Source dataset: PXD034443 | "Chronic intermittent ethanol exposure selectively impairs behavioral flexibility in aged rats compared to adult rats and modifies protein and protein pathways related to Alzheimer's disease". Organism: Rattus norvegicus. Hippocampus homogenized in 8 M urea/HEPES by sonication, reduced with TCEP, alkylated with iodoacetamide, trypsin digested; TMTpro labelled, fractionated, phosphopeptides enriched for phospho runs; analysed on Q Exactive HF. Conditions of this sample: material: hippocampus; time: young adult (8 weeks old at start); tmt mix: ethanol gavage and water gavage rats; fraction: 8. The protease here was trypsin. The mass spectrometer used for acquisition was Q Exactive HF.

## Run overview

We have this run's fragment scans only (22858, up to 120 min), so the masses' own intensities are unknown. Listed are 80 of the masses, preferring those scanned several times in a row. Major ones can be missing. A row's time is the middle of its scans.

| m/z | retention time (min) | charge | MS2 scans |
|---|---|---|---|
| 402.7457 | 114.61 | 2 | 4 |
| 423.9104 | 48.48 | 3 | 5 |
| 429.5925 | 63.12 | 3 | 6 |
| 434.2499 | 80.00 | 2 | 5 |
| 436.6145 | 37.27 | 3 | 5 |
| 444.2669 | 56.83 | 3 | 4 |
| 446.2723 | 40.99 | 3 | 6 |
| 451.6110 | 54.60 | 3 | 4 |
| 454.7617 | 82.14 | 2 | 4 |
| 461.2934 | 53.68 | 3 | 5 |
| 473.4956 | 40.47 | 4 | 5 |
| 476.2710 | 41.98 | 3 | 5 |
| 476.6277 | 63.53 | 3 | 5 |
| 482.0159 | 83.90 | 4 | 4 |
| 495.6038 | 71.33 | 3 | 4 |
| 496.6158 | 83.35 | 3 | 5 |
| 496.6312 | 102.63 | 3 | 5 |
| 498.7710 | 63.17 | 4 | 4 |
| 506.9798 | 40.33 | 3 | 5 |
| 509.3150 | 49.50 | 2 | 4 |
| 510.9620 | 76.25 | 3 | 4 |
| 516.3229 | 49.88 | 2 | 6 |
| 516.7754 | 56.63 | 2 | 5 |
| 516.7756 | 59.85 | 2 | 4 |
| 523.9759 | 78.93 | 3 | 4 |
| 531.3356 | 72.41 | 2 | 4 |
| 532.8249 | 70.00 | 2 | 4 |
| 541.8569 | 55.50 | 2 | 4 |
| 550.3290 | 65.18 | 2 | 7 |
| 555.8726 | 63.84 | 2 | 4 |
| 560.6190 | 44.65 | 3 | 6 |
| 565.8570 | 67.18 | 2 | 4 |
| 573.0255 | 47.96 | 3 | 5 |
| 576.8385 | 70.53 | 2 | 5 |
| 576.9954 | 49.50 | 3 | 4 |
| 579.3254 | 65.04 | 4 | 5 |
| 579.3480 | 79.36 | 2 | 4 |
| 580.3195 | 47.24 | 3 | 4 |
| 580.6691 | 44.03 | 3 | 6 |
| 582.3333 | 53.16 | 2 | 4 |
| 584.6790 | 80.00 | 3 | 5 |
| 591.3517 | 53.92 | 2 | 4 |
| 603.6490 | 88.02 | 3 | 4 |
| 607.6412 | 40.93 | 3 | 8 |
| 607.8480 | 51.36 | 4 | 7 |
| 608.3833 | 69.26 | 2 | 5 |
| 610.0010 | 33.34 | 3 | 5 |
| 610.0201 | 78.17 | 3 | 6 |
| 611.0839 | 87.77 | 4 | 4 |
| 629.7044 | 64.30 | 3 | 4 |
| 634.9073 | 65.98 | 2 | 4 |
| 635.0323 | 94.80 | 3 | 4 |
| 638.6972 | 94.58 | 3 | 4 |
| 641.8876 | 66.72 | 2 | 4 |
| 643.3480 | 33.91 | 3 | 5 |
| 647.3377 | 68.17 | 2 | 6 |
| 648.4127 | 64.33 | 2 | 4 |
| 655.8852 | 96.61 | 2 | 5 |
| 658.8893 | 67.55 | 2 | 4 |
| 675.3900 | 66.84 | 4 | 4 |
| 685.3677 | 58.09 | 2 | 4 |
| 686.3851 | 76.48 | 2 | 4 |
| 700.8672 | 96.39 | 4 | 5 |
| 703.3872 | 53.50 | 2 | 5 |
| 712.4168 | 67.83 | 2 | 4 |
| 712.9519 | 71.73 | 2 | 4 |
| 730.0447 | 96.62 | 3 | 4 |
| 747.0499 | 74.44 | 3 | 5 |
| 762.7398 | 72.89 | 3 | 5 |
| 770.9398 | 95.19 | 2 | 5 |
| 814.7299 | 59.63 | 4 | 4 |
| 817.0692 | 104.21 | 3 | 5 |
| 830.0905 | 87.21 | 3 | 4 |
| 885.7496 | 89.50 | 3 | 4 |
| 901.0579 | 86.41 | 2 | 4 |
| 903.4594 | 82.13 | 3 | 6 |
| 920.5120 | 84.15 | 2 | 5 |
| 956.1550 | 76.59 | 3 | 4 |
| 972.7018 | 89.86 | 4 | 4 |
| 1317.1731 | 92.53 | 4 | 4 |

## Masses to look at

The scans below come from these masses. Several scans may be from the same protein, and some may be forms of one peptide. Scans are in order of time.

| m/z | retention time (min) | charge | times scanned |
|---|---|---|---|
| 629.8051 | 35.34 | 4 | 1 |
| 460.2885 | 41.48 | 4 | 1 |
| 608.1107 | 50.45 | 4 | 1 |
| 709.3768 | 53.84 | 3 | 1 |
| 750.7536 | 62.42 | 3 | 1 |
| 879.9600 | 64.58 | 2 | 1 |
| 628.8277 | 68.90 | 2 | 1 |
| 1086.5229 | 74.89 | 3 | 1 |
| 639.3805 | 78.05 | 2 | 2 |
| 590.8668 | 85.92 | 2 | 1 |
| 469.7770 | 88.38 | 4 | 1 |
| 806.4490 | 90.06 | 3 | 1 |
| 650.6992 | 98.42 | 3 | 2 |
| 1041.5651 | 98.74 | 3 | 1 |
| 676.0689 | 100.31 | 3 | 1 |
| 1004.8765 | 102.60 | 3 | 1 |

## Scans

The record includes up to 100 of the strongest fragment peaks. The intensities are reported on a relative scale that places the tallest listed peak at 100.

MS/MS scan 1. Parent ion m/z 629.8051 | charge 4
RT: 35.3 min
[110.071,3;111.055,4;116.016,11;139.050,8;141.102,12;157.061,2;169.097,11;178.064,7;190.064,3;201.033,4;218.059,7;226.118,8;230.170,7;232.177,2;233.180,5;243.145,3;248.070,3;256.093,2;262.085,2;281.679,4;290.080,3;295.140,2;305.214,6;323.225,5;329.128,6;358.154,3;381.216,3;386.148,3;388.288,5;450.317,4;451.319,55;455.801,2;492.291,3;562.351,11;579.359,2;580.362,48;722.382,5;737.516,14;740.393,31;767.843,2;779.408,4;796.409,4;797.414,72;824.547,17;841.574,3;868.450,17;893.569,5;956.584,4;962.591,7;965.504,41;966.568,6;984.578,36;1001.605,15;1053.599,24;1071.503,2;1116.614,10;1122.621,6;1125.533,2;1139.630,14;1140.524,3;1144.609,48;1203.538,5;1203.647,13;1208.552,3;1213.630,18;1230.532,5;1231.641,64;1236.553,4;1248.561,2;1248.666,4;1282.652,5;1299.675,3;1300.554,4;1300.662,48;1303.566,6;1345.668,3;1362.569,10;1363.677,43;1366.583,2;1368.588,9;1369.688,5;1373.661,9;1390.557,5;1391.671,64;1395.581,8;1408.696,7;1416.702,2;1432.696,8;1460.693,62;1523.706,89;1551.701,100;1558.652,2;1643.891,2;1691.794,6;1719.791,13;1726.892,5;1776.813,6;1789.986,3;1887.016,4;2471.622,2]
Sequences that fit:
1. (+304.21)-K(+304.21)SC(+57.02)C(+57.02)SC(+57.02)C(+57.02)PAGC(+57.02)EK(+304.21) (prob. 99%)
Fragment assignments:
y1: 451.319
y2: 580.362
y3: 740.393
y4: 797.414
y5: 868.450
y6: 965.504
y7: 1125.533
b1: 737.516
b2: 824.547
b3: 984.578
b4: 1144.609
b5: 1231.641
b6: 1391.671
b7: 1551.701
b9: 1719.791
b10: 1776.813
y2-H2O: 562.351
y2-H2O^2: 281.679
y3-H2O: 722.382
y4-H2O: 779.408
b3-H2O: 966.568
b5-H2O: 1213.630
b6-H2O: 1373.661
b7-NH3^2: 767.843
a3: 956.584
a4: 1116.614
a5: 1203.647
a6: 1363.677
a7: 1523.706
a9: 1691.794
internal-PA-CO: 141.102
internal-PA: 169.097
internal-GC(+57.02)-CO: 190.064
internal-GC(+57.02): 218.059
internal-PAG: 226.118
internal-SC(+57.02): 248.070
internal-C(+57.02)E-CO: 262.085
internal-C(+57.02)E: 290.080
internal-C(+57.02)PA: 329.128
internal-C(+57.02)PAG: 386.148
whole tag: 305.214

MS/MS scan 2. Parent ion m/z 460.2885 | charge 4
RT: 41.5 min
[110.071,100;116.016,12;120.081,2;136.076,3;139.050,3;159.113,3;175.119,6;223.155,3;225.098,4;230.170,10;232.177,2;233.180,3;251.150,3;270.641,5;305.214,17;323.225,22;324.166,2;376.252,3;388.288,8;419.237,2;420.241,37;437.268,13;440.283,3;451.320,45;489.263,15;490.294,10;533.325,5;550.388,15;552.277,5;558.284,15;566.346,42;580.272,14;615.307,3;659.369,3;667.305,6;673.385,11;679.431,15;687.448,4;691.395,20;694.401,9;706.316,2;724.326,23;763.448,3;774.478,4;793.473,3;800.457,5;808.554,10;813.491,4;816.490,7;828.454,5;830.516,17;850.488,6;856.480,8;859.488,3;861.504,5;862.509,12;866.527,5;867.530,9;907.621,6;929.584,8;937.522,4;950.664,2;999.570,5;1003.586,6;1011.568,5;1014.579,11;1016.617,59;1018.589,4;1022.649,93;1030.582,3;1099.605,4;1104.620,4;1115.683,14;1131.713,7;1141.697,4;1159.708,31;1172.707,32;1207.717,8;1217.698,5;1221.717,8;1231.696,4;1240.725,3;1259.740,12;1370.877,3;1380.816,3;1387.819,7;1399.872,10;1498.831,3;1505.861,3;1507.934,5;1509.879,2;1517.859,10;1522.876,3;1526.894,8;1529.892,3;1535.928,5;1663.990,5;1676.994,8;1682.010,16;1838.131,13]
Sequences that fit:
1. (+304.21)-AK(+304.21)VDHLDK(+304.21) (prob. 99%)
Fragment assignments:
y1: 451.320
y2: 566.346
y3: 679.431
y4: 816.490
y6: 1030.582
b1: 376.252
b2: 808.554
b3: 907.621
b4: 1022.649
b5: 1159.708
b7: 1387.819
b5-H2O: 1141.697
a5: 1131.713
p: 1838.131
imm H: 110.071
whole tag: 305.214

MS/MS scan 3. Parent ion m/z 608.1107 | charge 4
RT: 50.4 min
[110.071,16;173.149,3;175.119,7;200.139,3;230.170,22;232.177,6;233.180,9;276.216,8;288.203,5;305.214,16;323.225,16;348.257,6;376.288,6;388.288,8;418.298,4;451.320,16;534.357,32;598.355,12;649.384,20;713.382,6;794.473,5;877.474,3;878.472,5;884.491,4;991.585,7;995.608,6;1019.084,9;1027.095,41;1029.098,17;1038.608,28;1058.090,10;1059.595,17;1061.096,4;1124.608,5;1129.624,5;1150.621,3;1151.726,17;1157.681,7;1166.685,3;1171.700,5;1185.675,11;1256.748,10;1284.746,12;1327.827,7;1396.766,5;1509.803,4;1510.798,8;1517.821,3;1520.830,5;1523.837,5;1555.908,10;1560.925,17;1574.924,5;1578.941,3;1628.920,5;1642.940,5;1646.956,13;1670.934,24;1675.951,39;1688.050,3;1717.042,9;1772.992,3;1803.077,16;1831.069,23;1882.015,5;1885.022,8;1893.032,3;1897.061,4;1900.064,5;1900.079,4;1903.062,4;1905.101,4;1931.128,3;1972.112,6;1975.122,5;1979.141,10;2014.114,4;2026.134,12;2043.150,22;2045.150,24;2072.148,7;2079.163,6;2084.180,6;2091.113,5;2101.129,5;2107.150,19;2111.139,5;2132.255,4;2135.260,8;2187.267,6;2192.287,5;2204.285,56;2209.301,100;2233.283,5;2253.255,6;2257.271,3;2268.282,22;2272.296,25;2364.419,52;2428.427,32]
Sequences that fit:
1. (+304.21)-K(+304.21)GEDFVK(+304.21)N(+0.98)M(+15.99)K(+304.21) (prob. 75%)
Fragment assignments:
y1: 451.320
y2: 598.355
y3: 713.382
b4: 1038.608
b5: 1185.675
b6: 1284.746
b7: 1717.042
y2-CH4SO: 534.357
y3-CH4SO: 649.384
y6-CH4SO: 1327.827
y9-CH4SO: 1628.920
a5: 1157.681
a6: 1256.748
whole tag: 305.214

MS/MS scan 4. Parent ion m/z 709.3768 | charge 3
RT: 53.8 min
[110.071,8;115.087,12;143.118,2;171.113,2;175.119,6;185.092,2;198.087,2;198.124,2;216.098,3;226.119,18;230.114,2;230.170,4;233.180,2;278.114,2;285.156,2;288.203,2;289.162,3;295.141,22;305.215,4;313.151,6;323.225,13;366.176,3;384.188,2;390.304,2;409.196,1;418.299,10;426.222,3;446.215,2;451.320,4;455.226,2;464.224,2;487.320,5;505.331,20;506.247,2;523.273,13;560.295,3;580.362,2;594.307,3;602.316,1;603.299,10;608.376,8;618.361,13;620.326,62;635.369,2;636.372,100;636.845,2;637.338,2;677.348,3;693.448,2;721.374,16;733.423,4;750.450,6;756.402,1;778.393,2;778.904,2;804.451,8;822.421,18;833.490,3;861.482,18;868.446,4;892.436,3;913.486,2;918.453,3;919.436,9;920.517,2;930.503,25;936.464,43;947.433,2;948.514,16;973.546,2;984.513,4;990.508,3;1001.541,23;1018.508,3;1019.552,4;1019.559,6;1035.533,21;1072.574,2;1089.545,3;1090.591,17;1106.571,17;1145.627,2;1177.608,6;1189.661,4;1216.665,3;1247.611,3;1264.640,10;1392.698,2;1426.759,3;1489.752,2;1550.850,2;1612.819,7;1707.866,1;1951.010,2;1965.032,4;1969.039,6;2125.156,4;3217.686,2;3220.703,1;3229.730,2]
Sequences that fit:
1. (+304.21)-LSMPQSAAVNTTPPHNR at M+1 (prob. 99%)
Fragment assignments:
y1: 175.119
y2: 289.162
y3: 426.222
y4: 523.273
y5: 620.326
y6: 721.374
y7: 822.421
y8: 936.464
y9: 1035.533
y10: 1106.571
y11: 1177.608
y12: 1264.640
y13: 1392.698
y14: 1489.752
b1: 418.299
b2: 505.331
b3: 636.372
b4: 733.423
b5: 861.482
b6: 948.514
b7: 1019.552
b8: 1090.591
b9: 1189.661
b16: 1951.010
y3-NH3: 409.196
y4-NH3: 506.247
y5-NH3: 603.299
y8-H2O: 918.453
y8-NH3: 919.436
y9-NH3: 1018.508
y10-NH3: 1089.545
y12-NH3: 1247.611
b2-H2O: 487.320
b3-H2O: 618.361
b6-H2O: 930.503
b7-H2O: 1001.541
b8-H2O: 1072.574
a1: 390.304
a3: 608.376
a5: 833.490
a6: 920.517
internal-AV-CO: 143.118
internal-AV: 171.113
internal-QS-H2O: 198.087
internal-PQ-CO: 198.124
internal-QS: 216.098
internal-PQ: 226.119
internal-SAA: 230.114
internal-AVN: 285.156
internal-PQS-H2O: 295.141
internal-PQS: 313.151
internal-PQSA: 384.188
internal-PPHN: 446.215
internal-PQSAA: 455.226
imm H: 110.071
whole tag: 305.215

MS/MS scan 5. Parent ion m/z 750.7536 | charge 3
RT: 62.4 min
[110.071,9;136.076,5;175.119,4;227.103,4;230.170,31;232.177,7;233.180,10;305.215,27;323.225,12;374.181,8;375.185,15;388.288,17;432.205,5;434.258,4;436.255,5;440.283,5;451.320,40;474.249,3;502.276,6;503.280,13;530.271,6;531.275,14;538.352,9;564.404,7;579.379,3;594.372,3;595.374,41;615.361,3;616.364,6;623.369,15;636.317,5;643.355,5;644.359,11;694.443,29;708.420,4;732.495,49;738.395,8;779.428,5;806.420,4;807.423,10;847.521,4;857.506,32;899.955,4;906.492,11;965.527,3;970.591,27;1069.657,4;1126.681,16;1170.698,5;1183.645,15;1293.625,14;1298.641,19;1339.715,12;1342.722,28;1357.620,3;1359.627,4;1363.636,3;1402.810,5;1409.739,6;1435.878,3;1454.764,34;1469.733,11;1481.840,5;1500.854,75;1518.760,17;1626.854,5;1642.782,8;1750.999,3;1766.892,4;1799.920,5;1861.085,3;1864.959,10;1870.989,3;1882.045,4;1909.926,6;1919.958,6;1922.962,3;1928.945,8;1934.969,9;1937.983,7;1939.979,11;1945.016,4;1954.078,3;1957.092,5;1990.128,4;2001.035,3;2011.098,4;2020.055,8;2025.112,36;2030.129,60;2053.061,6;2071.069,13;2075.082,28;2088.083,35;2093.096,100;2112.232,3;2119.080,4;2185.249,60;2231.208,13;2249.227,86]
Sequences that fit:
1. (+304.21)-MM(+15.99)VC(+57.02)EK(+304.21)DPALK(+304.21) (prob. 90%)
Fragment assignments:
y1: 451.320
y2: 564.404
y4: 732.495
y5: 847.521
b1: 436.255
b7: 1518.760
b10: 1799.920
y10-CH4SO: 1750.999
b7-CH4SO: 1454.764
whole tag: 305.215

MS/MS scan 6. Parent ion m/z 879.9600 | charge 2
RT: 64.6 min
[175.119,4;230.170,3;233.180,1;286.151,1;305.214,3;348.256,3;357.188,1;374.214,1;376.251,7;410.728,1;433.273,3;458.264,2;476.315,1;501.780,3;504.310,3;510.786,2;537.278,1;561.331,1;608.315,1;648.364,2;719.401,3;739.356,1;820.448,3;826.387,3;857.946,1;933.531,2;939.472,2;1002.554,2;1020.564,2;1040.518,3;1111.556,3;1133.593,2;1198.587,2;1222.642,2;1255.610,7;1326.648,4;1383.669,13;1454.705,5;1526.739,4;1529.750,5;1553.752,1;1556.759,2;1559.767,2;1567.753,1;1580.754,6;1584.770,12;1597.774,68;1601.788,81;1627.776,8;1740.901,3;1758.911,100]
Sequences that fit:
1. (+304.21)-AGAGSATLSMAYAGAR (prob. 99%)
Fragment assignments:
y1: 175.119
y4: 374.214
y5: 537.278
y6: 608.315
y7: 739.356
y8: 826.387
y9: 939.472
y10: 1040.518
y11: 1111.556
y12: 1198.587
y13: 1255.610
y14: 1326.648
y15: 1383.669
b1: 376.251
b2: 433.273
b3: 504.310
b4: 561.331
b5: 648.364
b6: 719.401
b7: 820.448
b8: 933.531
b9: 1020.564
b11: 1222.642
y3-NH3: 286.151
y4-NH3: 357.188
b9-H2O: 1002.554
b10-H2O: 1133.593
a1: 348.256
a3: 476.315
p: 1758.911
whole tag: 305.214

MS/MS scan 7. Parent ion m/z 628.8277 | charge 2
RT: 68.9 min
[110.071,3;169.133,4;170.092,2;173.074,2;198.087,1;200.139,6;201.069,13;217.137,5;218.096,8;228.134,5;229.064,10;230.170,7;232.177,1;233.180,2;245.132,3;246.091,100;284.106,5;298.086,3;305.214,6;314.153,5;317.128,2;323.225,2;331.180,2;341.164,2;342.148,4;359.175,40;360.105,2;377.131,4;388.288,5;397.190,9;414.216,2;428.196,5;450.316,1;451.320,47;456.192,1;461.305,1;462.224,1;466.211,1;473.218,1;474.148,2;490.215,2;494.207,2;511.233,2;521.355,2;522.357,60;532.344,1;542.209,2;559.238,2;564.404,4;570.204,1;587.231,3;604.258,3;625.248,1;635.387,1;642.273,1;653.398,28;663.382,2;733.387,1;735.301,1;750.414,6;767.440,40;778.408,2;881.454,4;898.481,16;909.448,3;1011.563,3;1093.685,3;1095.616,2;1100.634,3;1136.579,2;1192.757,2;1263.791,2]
Sequences that fit:
1. MNLMNMAK(+304.21) (prob. 99%)
Fragment assignments:
y1: 451.320
y2: 522.357
y3: 653.398
y4: 767.440
y5: 898.481
y6: 1011.563
b2: 246.091
b3: 359.175
b4: 490.215
b5: 604.258
b6: 735.301
y3-H2O: 635.387
y4-NH3: 750.414
y5-NH3: 881.454
b2-NH3: 229.064
b3-H2O: 341.164
b3-NH3: 342.148
b5-NH3: 587.231
a2: 218.096
a3: 331.180
internal-NL-CO: 200.139
internal-LM-CO: 217.137
internal-NL: 228.134
internal-LM: 245.132
internal-NMA: 317.128
internal-MNM: 377.131
internal-NLMN: 473.218
whole tag: 305.214

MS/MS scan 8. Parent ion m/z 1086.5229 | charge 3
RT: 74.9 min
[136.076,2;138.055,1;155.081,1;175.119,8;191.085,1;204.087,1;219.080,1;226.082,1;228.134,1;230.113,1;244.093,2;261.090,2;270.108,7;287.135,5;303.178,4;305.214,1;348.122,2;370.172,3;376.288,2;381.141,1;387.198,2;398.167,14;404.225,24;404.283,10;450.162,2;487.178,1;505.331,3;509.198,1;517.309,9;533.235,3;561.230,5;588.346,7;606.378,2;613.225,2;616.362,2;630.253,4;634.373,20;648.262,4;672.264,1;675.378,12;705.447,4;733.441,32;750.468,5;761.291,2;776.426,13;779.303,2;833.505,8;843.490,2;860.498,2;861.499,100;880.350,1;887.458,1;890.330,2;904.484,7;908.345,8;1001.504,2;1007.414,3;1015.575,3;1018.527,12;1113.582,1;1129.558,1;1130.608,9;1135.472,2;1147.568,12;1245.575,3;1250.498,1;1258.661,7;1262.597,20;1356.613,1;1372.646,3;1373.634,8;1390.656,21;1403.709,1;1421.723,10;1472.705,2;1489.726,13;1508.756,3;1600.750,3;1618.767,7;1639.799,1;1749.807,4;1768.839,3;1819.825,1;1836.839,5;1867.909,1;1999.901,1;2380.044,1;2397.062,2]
Sequences that fit:
1. (+304.21)-VTEVQPGDQYSMEVQDENQTSAITQR (prob. 99%)
Fragment assignments:
y1: 175.119
y2: 303.178
y3: 404.225
y4: 517.309
y5: 588.346
y6: 675.378
y7: 776.426
y8: 904.484
y9: 1018.527
y10: 1147.568
y11: 1262.597
y12: 1390.656
y13: 1489.726
y14: 1618.767
y15: 1749.807
y16: 1836.839
y17: 1999.901
y21: 2397.062
b1: 404.283
b2: 505.331
b3: 634.373
b4: 733.441
b5: 861.499
b7: 1015.575
b8: 1130.608
b9: 1258.661
b10: 1421.723
b11: 1508.756
b12: 1639.799
b13: 1768.839
b14: 1867.909
y3-NH3: 387.198
y8-NH3: 887.458
y9-NH3: 1001.504
y10-H2O: 1129.558
y11-NH3: 1245.575
y12-H2O: 1372.646
y12-NH3: 1373.634
y13-NH3: 1472.705
y14-H2O: 1600.750
y16-NH3: 1819.825
y21-NH3: 2380.044
b3-H2O: 616.362
b5-H2O: 843.490
b8-NH3: 1113.582
b10-H2O: 1403.709
a1: 376.288
a3: 606.378
a4: 705.447
a5: 833.505
internal-PG: 155.081
internal-SM-CO: 191.085
internal-SM: 219.080
internal-VQ: 228.134
internal-QT: 230.113
internal-DQ: 244.093
internal-ME: 261.090
internal-PGD: 270.108
internal-SME: 348.122
internal-QPGD: 398.167
internal-QDEN: 487.178
internal-PGDQY: 561.230
internal-PGDQYS: 648.262
imm Y: 136.076
whole tag: 305.214

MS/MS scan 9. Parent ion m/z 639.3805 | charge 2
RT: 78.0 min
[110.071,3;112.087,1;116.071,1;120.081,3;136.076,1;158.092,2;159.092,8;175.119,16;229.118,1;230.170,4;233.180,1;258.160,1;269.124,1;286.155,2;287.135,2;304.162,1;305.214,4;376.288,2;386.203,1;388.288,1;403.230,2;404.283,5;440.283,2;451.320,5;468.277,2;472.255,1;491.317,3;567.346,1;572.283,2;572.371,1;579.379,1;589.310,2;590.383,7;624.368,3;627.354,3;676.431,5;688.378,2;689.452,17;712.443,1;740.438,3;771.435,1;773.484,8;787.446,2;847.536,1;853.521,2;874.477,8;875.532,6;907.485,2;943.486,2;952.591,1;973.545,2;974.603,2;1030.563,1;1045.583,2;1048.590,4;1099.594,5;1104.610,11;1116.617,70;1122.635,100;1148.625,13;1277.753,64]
Sequences that fit:
1. (+304.21)-VSVVWVER (prob. 99%)
Fragment assignments:
y1: 175.119
y2: 304.162
y3: 403.230
y4: 589.310
y5: 688.378
y6: 787.446
y7: 874.477
b1: 404.283
b2: 491.317
b3: 590.383
b4: 689.452
b5: 875.532
b6: 974.603
y1-NH3: 158.092
y2-NH3: 287.135
y3-NH3: 386.203
y4-NH3: 572.283
b3-H2O: 572.371
a1: 376.288
a5: 847.536
p: 1277.753
internal-SVVW: 472.255
imm R-NH3: 112.087
imm W: 159.092
whole tag: 305.214

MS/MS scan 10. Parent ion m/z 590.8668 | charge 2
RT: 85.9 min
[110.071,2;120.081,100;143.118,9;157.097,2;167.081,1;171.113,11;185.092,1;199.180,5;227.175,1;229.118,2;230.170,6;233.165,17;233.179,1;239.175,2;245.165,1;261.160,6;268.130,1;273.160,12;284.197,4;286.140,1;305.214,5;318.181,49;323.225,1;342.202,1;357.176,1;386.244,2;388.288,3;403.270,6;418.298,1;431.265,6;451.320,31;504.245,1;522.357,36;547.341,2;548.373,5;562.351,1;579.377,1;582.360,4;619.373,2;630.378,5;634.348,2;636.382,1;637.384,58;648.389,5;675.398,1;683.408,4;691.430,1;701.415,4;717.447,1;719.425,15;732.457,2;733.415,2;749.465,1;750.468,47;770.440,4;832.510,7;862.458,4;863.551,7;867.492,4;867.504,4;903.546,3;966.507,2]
Sequences that fit:
1. LGFLLGEK(+304.21) (prob. 98%)
Fragment assignments:
y1: 451.320
y3: 637.384
y4: 750.468
y5: 863.551
b2: 171.113
b3: 318.181
b4: 431.265
y2-H2O: 562.351
y3-H2O: 619.373
y4-H2O: 732.457
a2: 143.118
a4: 403.270
internal-LL-CO: 199.180
internal-LL: 227.175
internal-FL-CO: 233.165
internal-FL: 261.160
internal-LLG: 284.197
imm F: 120.081
whole tag: 305.214

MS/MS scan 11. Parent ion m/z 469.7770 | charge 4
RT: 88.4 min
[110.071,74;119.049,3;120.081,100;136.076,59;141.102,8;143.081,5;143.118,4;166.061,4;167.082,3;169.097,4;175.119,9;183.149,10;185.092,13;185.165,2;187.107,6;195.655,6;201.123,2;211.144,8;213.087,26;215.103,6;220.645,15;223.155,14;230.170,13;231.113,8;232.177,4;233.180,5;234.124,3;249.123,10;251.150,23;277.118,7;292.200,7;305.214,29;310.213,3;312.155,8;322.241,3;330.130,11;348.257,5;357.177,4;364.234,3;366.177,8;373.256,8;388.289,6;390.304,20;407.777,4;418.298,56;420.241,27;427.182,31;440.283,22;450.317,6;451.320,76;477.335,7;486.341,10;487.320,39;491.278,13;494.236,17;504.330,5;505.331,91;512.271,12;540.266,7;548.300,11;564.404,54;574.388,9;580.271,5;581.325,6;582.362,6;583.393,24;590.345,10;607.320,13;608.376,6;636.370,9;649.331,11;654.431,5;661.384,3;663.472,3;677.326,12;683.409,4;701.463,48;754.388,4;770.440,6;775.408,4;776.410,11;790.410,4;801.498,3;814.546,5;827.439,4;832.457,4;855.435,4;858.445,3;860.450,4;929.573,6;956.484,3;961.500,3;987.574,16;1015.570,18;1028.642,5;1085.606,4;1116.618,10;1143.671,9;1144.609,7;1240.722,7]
Sequences that fit:
1. (+304.21)-ISMPDVDLHIK(+304.21) (prob. 50%)
2. (+304.21)-ISMPDVDLHLK(+304.21) (prob. 50%)
Leucine and isoleucine cannot be told apart here.
Fragment assignments (top candidate):
y1: 451.320
y2: 564.404
y3: 701.463
y4: 814.546
y4^2: 407.777
y5: 929.573
y6: 1028.642
y7: 1143.671
y8: 1240.722
b1: 418.298
b2: 505.331
b3: 636.370
b2-H2O: 487.320
a1: 390.304
a2: 477.335
a3: 608.376
internal-PDV: 312.155
internal-DVD: 330.130
internal-LHI: 364.234
internal-DLH: 366.177
internal-PDVD: 427.182
internal-PDVDL: 540.266
internal-PDVDLH: 677.326
imm H: 110.071
whole tag: 305.214

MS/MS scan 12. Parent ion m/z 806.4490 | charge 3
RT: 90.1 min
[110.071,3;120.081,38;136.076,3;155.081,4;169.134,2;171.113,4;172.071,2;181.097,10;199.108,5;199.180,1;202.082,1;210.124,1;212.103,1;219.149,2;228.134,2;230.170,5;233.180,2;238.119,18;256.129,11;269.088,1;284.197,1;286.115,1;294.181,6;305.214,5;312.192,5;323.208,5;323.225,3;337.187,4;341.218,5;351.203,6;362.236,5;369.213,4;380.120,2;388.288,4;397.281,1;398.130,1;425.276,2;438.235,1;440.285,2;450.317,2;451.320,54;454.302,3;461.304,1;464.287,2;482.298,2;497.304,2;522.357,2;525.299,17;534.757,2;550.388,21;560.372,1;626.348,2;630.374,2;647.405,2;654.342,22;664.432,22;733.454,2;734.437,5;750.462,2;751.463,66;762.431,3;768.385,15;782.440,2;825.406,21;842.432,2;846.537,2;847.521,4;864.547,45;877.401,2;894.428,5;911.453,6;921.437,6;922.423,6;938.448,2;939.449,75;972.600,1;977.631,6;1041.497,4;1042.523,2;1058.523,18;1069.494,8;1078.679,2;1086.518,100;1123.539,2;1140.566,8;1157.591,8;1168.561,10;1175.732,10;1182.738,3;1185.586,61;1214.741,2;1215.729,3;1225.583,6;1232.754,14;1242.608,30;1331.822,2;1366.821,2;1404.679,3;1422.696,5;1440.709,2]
Sequences that fit:
1. (+304.21)-GYENGNFVGPTIISNVK(+304.21) (prob. 99%)
Fragment assignments:
y1: 451.320
y2: 550.388
y3: 664.432
y4: 751.463
y5: 864.547
y6: 977.631
y7: 1078.679
y8: 1175.732
y9: 1232.754
y10: 1331.822
b1: 362.236
b2: 525.299
b3: 654.342
b4: 768.385
b5: 825.406
b6: 939.449
b7: 1086.518
b8: 1185.586
b9: 1242.608
b11: 1440.709
y3-NH3: 647.405
y4-H2O: 733.454
y4-NH3: 734.437
y5-H2O: 846.537
y5-NH3: 847.521
y9-H2O: 1214.741
y9-NH3: 1215.729
b6-H2O: 921.437
b6-NH3: 922.423
b7-NH3: 1069.494
b8-NH3: 1168.561
b9-NH3: 1225.583
b11-H2O: 1422.696
a2: 497.304
a3: 626.348
a6: 911.453
a7: 1058.523
a8: 1157.591
internal-GP: 155.081
internal-PT-CO: 171.113
internal-NG: 172.071
internal-PT-H2O: 181.097
internal-PT: 199.108
internal-SN: 202.082
internal-GPT-H2O: 238.119
internal-GPT: 256.129
internal-NGN: 286.115
internal-PTI-H2O: 294.181
internal-PTI: 312.192
internal-GPTI: 369.213
internal-PTII: 425.276
imm F: 120.081
imm Y: 136.076
whole tag: 305.214

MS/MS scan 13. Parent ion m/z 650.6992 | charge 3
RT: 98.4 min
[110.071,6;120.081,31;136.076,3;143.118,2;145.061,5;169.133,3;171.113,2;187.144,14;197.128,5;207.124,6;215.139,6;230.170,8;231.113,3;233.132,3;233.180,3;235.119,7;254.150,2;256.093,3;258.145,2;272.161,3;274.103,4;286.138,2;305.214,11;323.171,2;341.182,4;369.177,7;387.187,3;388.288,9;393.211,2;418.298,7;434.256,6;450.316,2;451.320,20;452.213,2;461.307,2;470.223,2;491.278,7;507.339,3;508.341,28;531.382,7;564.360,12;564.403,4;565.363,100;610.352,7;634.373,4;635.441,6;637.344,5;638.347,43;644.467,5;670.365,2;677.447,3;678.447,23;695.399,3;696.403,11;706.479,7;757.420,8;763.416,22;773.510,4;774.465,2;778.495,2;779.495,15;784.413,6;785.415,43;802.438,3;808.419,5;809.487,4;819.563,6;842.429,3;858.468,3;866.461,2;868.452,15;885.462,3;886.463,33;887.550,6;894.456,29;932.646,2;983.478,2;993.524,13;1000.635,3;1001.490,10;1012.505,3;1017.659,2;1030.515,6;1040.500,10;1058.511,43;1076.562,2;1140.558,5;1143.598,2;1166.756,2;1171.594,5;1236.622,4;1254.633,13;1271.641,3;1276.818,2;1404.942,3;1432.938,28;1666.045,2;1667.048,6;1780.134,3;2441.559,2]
Sequences that fit: unknown

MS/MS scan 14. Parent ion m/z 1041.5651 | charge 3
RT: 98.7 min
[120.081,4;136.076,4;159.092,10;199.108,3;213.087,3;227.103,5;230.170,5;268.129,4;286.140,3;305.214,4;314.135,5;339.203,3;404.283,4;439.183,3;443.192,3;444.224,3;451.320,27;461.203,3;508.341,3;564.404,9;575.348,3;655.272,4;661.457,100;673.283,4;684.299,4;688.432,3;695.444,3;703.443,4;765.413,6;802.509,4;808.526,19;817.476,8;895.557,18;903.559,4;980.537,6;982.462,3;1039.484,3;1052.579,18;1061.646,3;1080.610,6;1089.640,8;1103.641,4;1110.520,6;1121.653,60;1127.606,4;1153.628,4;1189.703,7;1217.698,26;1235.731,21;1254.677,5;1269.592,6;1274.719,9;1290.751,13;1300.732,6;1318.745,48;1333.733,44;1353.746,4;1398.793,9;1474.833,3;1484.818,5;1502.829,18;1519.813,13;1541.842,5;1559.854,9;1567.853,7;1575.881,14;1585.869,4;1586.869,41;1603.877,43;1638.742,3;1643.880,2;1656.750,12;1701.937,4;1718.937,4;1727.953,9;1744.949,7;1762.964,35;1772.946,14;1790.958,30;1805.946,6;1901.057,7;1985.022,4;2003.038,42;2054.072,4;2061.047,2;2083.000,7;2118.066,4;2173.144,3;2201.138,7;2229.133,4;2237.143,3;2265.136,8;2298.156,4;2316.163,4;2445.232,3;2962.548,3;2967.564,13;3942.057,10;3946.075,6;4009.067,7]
Sequences that fit:
1. (+304.21)-RLEVTWQTPSTWPDPESFPLK(+304.21) (prob. 99%)
Fragment assignments:
y1: 451.320
y2: 564.404
y3: 661.457
y4: 808.526
y5: 895.557
y7: 1121.653
y9: 1333.733
y10: 1519.813
b3: 703.443
b4: 802.509
b5: 903.559
b6: 1089.640
b7: 1217.698
b8: 1318.745
b10: 1502.829
b11: 1603.877
y7-H2O: 1103.641
b8-H2O: 1300.732
b10-H2O: 1484.818
b11-H2O: 1585.869
b14-NH3: 1985.022
b17-NH3: 2298.156
a6: 1061.646
a7: 1189.703
a8: 1290.751
a10: 1474.833
a11: 1575.881
internal-TP: 199.108
internal-PD: 213.087
internal-PE: 227.103
internal-TPS-H2O: 268.129
internal-TPS: 286.140
internal-PES: 314.135
internal-PDPE: 439.183
internal-PESF: 461.203
internal-PDPESF: 673.283
internal-PSTWPD: 684.299
imm F: 120.081
imm W: 159.092
whole tag: 305.214

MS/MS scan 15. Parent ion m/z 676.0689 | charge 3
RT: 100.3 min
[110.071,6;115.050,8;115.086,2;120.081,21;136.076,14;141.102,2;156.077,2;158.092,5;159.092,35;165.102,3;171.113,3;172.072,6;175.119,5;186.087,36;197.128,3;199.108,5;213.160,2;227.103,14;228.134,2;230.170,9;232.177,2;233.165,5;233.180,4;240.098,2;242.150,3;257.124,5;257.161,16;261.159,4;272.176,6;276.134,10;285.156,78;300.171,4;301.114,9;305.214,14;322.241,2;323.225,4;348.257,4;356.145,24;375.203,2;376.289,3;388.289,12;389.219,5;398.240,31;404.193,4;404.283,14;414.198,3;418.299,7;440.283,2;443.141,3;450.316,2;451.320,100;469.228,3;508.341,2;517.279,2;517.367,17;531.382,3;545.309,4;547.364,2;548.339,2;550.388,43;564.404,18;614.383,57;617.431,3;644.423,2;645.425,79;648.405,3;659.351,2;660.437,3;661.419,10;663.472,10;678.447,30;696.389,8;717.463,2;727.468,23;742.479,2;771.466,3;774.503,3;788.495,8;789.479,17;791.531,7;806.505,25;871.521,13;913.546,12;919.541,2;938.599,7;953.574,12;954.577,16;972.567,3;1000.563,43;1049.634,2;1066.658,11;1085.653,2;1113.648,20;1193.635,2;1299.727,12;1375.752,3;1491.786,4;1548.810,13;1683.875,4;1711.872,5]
Sequences that fit:
1. (+304.21)-VIQPEEIWLYK(+304.21) (prob. 99%)
Fragment assignments:
y1: 451.320
y2: 614.383
y3: 727.468
y4: 913.546
b1: 404.283
b2: 517.367
b3: 645.425
b4: 742.479
b5: 871.521
b6: 1000.563
b7: 1113.648
b8: 1299.727
a1: 376.289
a3: 617.431
a6: 972.567
a7: 1085.653
internal-PEE: 356.145
internal-PEEI: 469.228
imm Y: 136.076
imm W: 159.092
whole tag: 305.214

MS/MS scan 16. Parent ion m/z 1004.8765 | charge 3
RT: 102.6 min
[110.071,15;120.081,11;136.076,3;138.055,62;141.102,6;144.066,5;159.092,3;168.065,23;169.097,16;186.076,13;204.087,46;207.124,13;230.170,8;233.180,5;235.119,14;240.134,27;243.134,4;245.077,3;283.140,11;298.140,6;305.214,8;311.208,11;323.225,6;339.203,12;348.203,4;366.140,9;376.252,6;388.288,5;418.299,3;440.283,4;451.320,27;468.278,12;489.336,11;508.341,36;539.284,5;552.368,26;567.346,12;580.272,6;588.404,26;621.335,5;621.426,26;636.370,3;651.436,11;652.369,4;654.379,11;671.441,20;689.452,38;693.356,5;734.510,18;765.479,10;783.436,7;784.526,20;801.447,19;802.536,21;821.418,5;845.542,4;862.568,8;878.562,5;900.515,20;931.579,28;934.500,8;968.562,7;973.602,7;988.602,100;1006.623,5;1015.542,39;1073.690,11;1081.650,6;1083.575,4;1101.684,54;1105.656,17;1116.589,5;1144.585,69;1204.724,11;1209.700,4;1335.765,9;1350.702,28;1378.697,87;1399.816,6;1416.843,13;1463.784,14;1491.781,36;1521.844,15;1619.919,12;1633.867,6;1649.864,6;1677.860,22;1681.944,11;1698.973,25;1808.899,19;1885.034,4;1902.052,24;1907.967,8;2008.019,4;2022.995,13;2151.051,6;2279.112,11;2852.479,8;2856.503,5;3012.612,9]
Sequences that fit:
1. (+304.21)-YVSFVDEPHIWMVDQQLLGK(+304.21) (prob. 99%)
Fragment assignments:
y1: 451.320
y2: 508.341
y3: 621.426
y4: 734.510
y5: 862.568
y7: 1105.656
y8: 1204.724
y9: 1335.765
y10: 1521.844
b1: 468.278
b2: 567.346
b3: 654.379
b4: 801.447
b5: 900.515
b6: 1015.542
b7: 1144.585
b9: 1378.697
b10: 1491.781
b11: 1677.860
b12: 1808.899
b13: 1907.967
b14: 2022.995
b15: 2151.051
b16: 2279.112
y5-NH3: 845.542
y6-NH3: 973.602
b3-H2O: 636.370
b4-H2O: 783.436
a1: 440.283
a7: 1116.589
a9: 1350.702
a10: 1463.784
a11: 1649.864
p: 3012.612
internal-PHI: 348.203
imm H: 110.071
imm F: 120.081
imm Y: 136.076
imm W: 159.092
whole tag: 305.214

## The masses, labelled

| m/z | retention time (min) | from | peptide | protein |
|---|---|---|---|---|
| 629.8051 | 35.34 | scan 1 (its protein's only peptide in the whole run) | (+304.21)-K(+304.21)SC(+57.02)C(+57.02)SC(+57.02)C(+57.02)PAGC(+57.02)EK(+304.21) | Mt3 (rests on one peptide) |
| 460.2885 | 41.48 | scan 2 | (+304.21)-AK(+304.21)VDHLDK(+304.21) | Tanc2 |
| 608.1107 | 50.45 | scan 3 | (+304.21)-K(+304.21)GEDFVK(+304.21)N(+0.98)M(+15.99)K(+304.21) (uncertain) | Mdh2, if the peptide is right |
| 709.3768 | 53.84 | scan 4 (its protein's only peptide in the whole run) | (+304.21)-LSMPQSAAVNTTPPHNR at M+1 | Ralgapb (rests on one peptide) |
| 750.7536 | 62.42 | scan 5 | (+304.21)-MM(+15.99)VC(+57.02)EK(+304.21)DPALK(+304.21) | Cntfr |
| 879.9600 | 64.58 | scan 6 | (+304.21)-AGAGSATLSMAYAGAR | Mdh2 |
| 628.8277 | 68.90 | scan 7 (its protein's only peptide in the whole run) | MNLMNMAK(+304.21) | Rufy3 (rests on one peptide) |
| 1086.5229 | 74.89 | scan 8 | (+304.21)-VTEVQPGDQYSMEVQDENQTSAITQR | Tanc2 |
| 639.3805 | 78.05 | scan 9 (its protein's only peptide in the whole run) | (+304.21)-VSVVWVER | Ralgapb (rests on one peptide) |
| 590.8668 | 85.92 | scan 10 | LGFLLGEK(+304.21) | Tanc2 |
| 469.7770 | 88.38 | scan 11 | (+304.21)-ISMPDVDLHIK(+304.21) (I or L uncertain) | Ahnak |
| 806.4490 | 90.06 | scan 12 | (+304.21)-GYENGNFVGPTIISNVK(+304.21) | Aldh6a1 |
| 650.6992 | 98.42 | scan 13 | unknown | - |
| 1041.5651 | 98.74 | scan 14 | (+304.21)-RLEVTWQTPSTWPDPESFPLK(+304.21) | Cntfr |
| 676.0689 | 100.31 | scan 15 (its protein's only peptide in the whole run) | (+304.21)-VIQPEEIWLYK(+304.21) | Plpp4 (rests on one peptide) |
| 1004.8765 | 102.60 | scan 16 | (+304.21)-YVSFVDEPHIWMVDQQLLGK(+304.21) | P2rx7 |

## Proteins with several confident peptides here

- Scans 2, 8 and 10: 3 peptides of Protein TANC2 (Tanc2, F1LTE0). These scans cover residues 94-127 and 942-949 of its 1992 residues.
- Scans 4 and 9: 2 peptides of Ral GTPase-activating protein subunit beta (Ralgapb, P86410). These scans cover residues 368-384 and 1333-1340 of its 1484 residues.
- Scans 5 and 14: 2 peptides of Ciliary neurotrophic factor receptor subunit alpha (Cntfr, Q08406). These scans cover residues 151-161 and 221-241 of its 372 residues.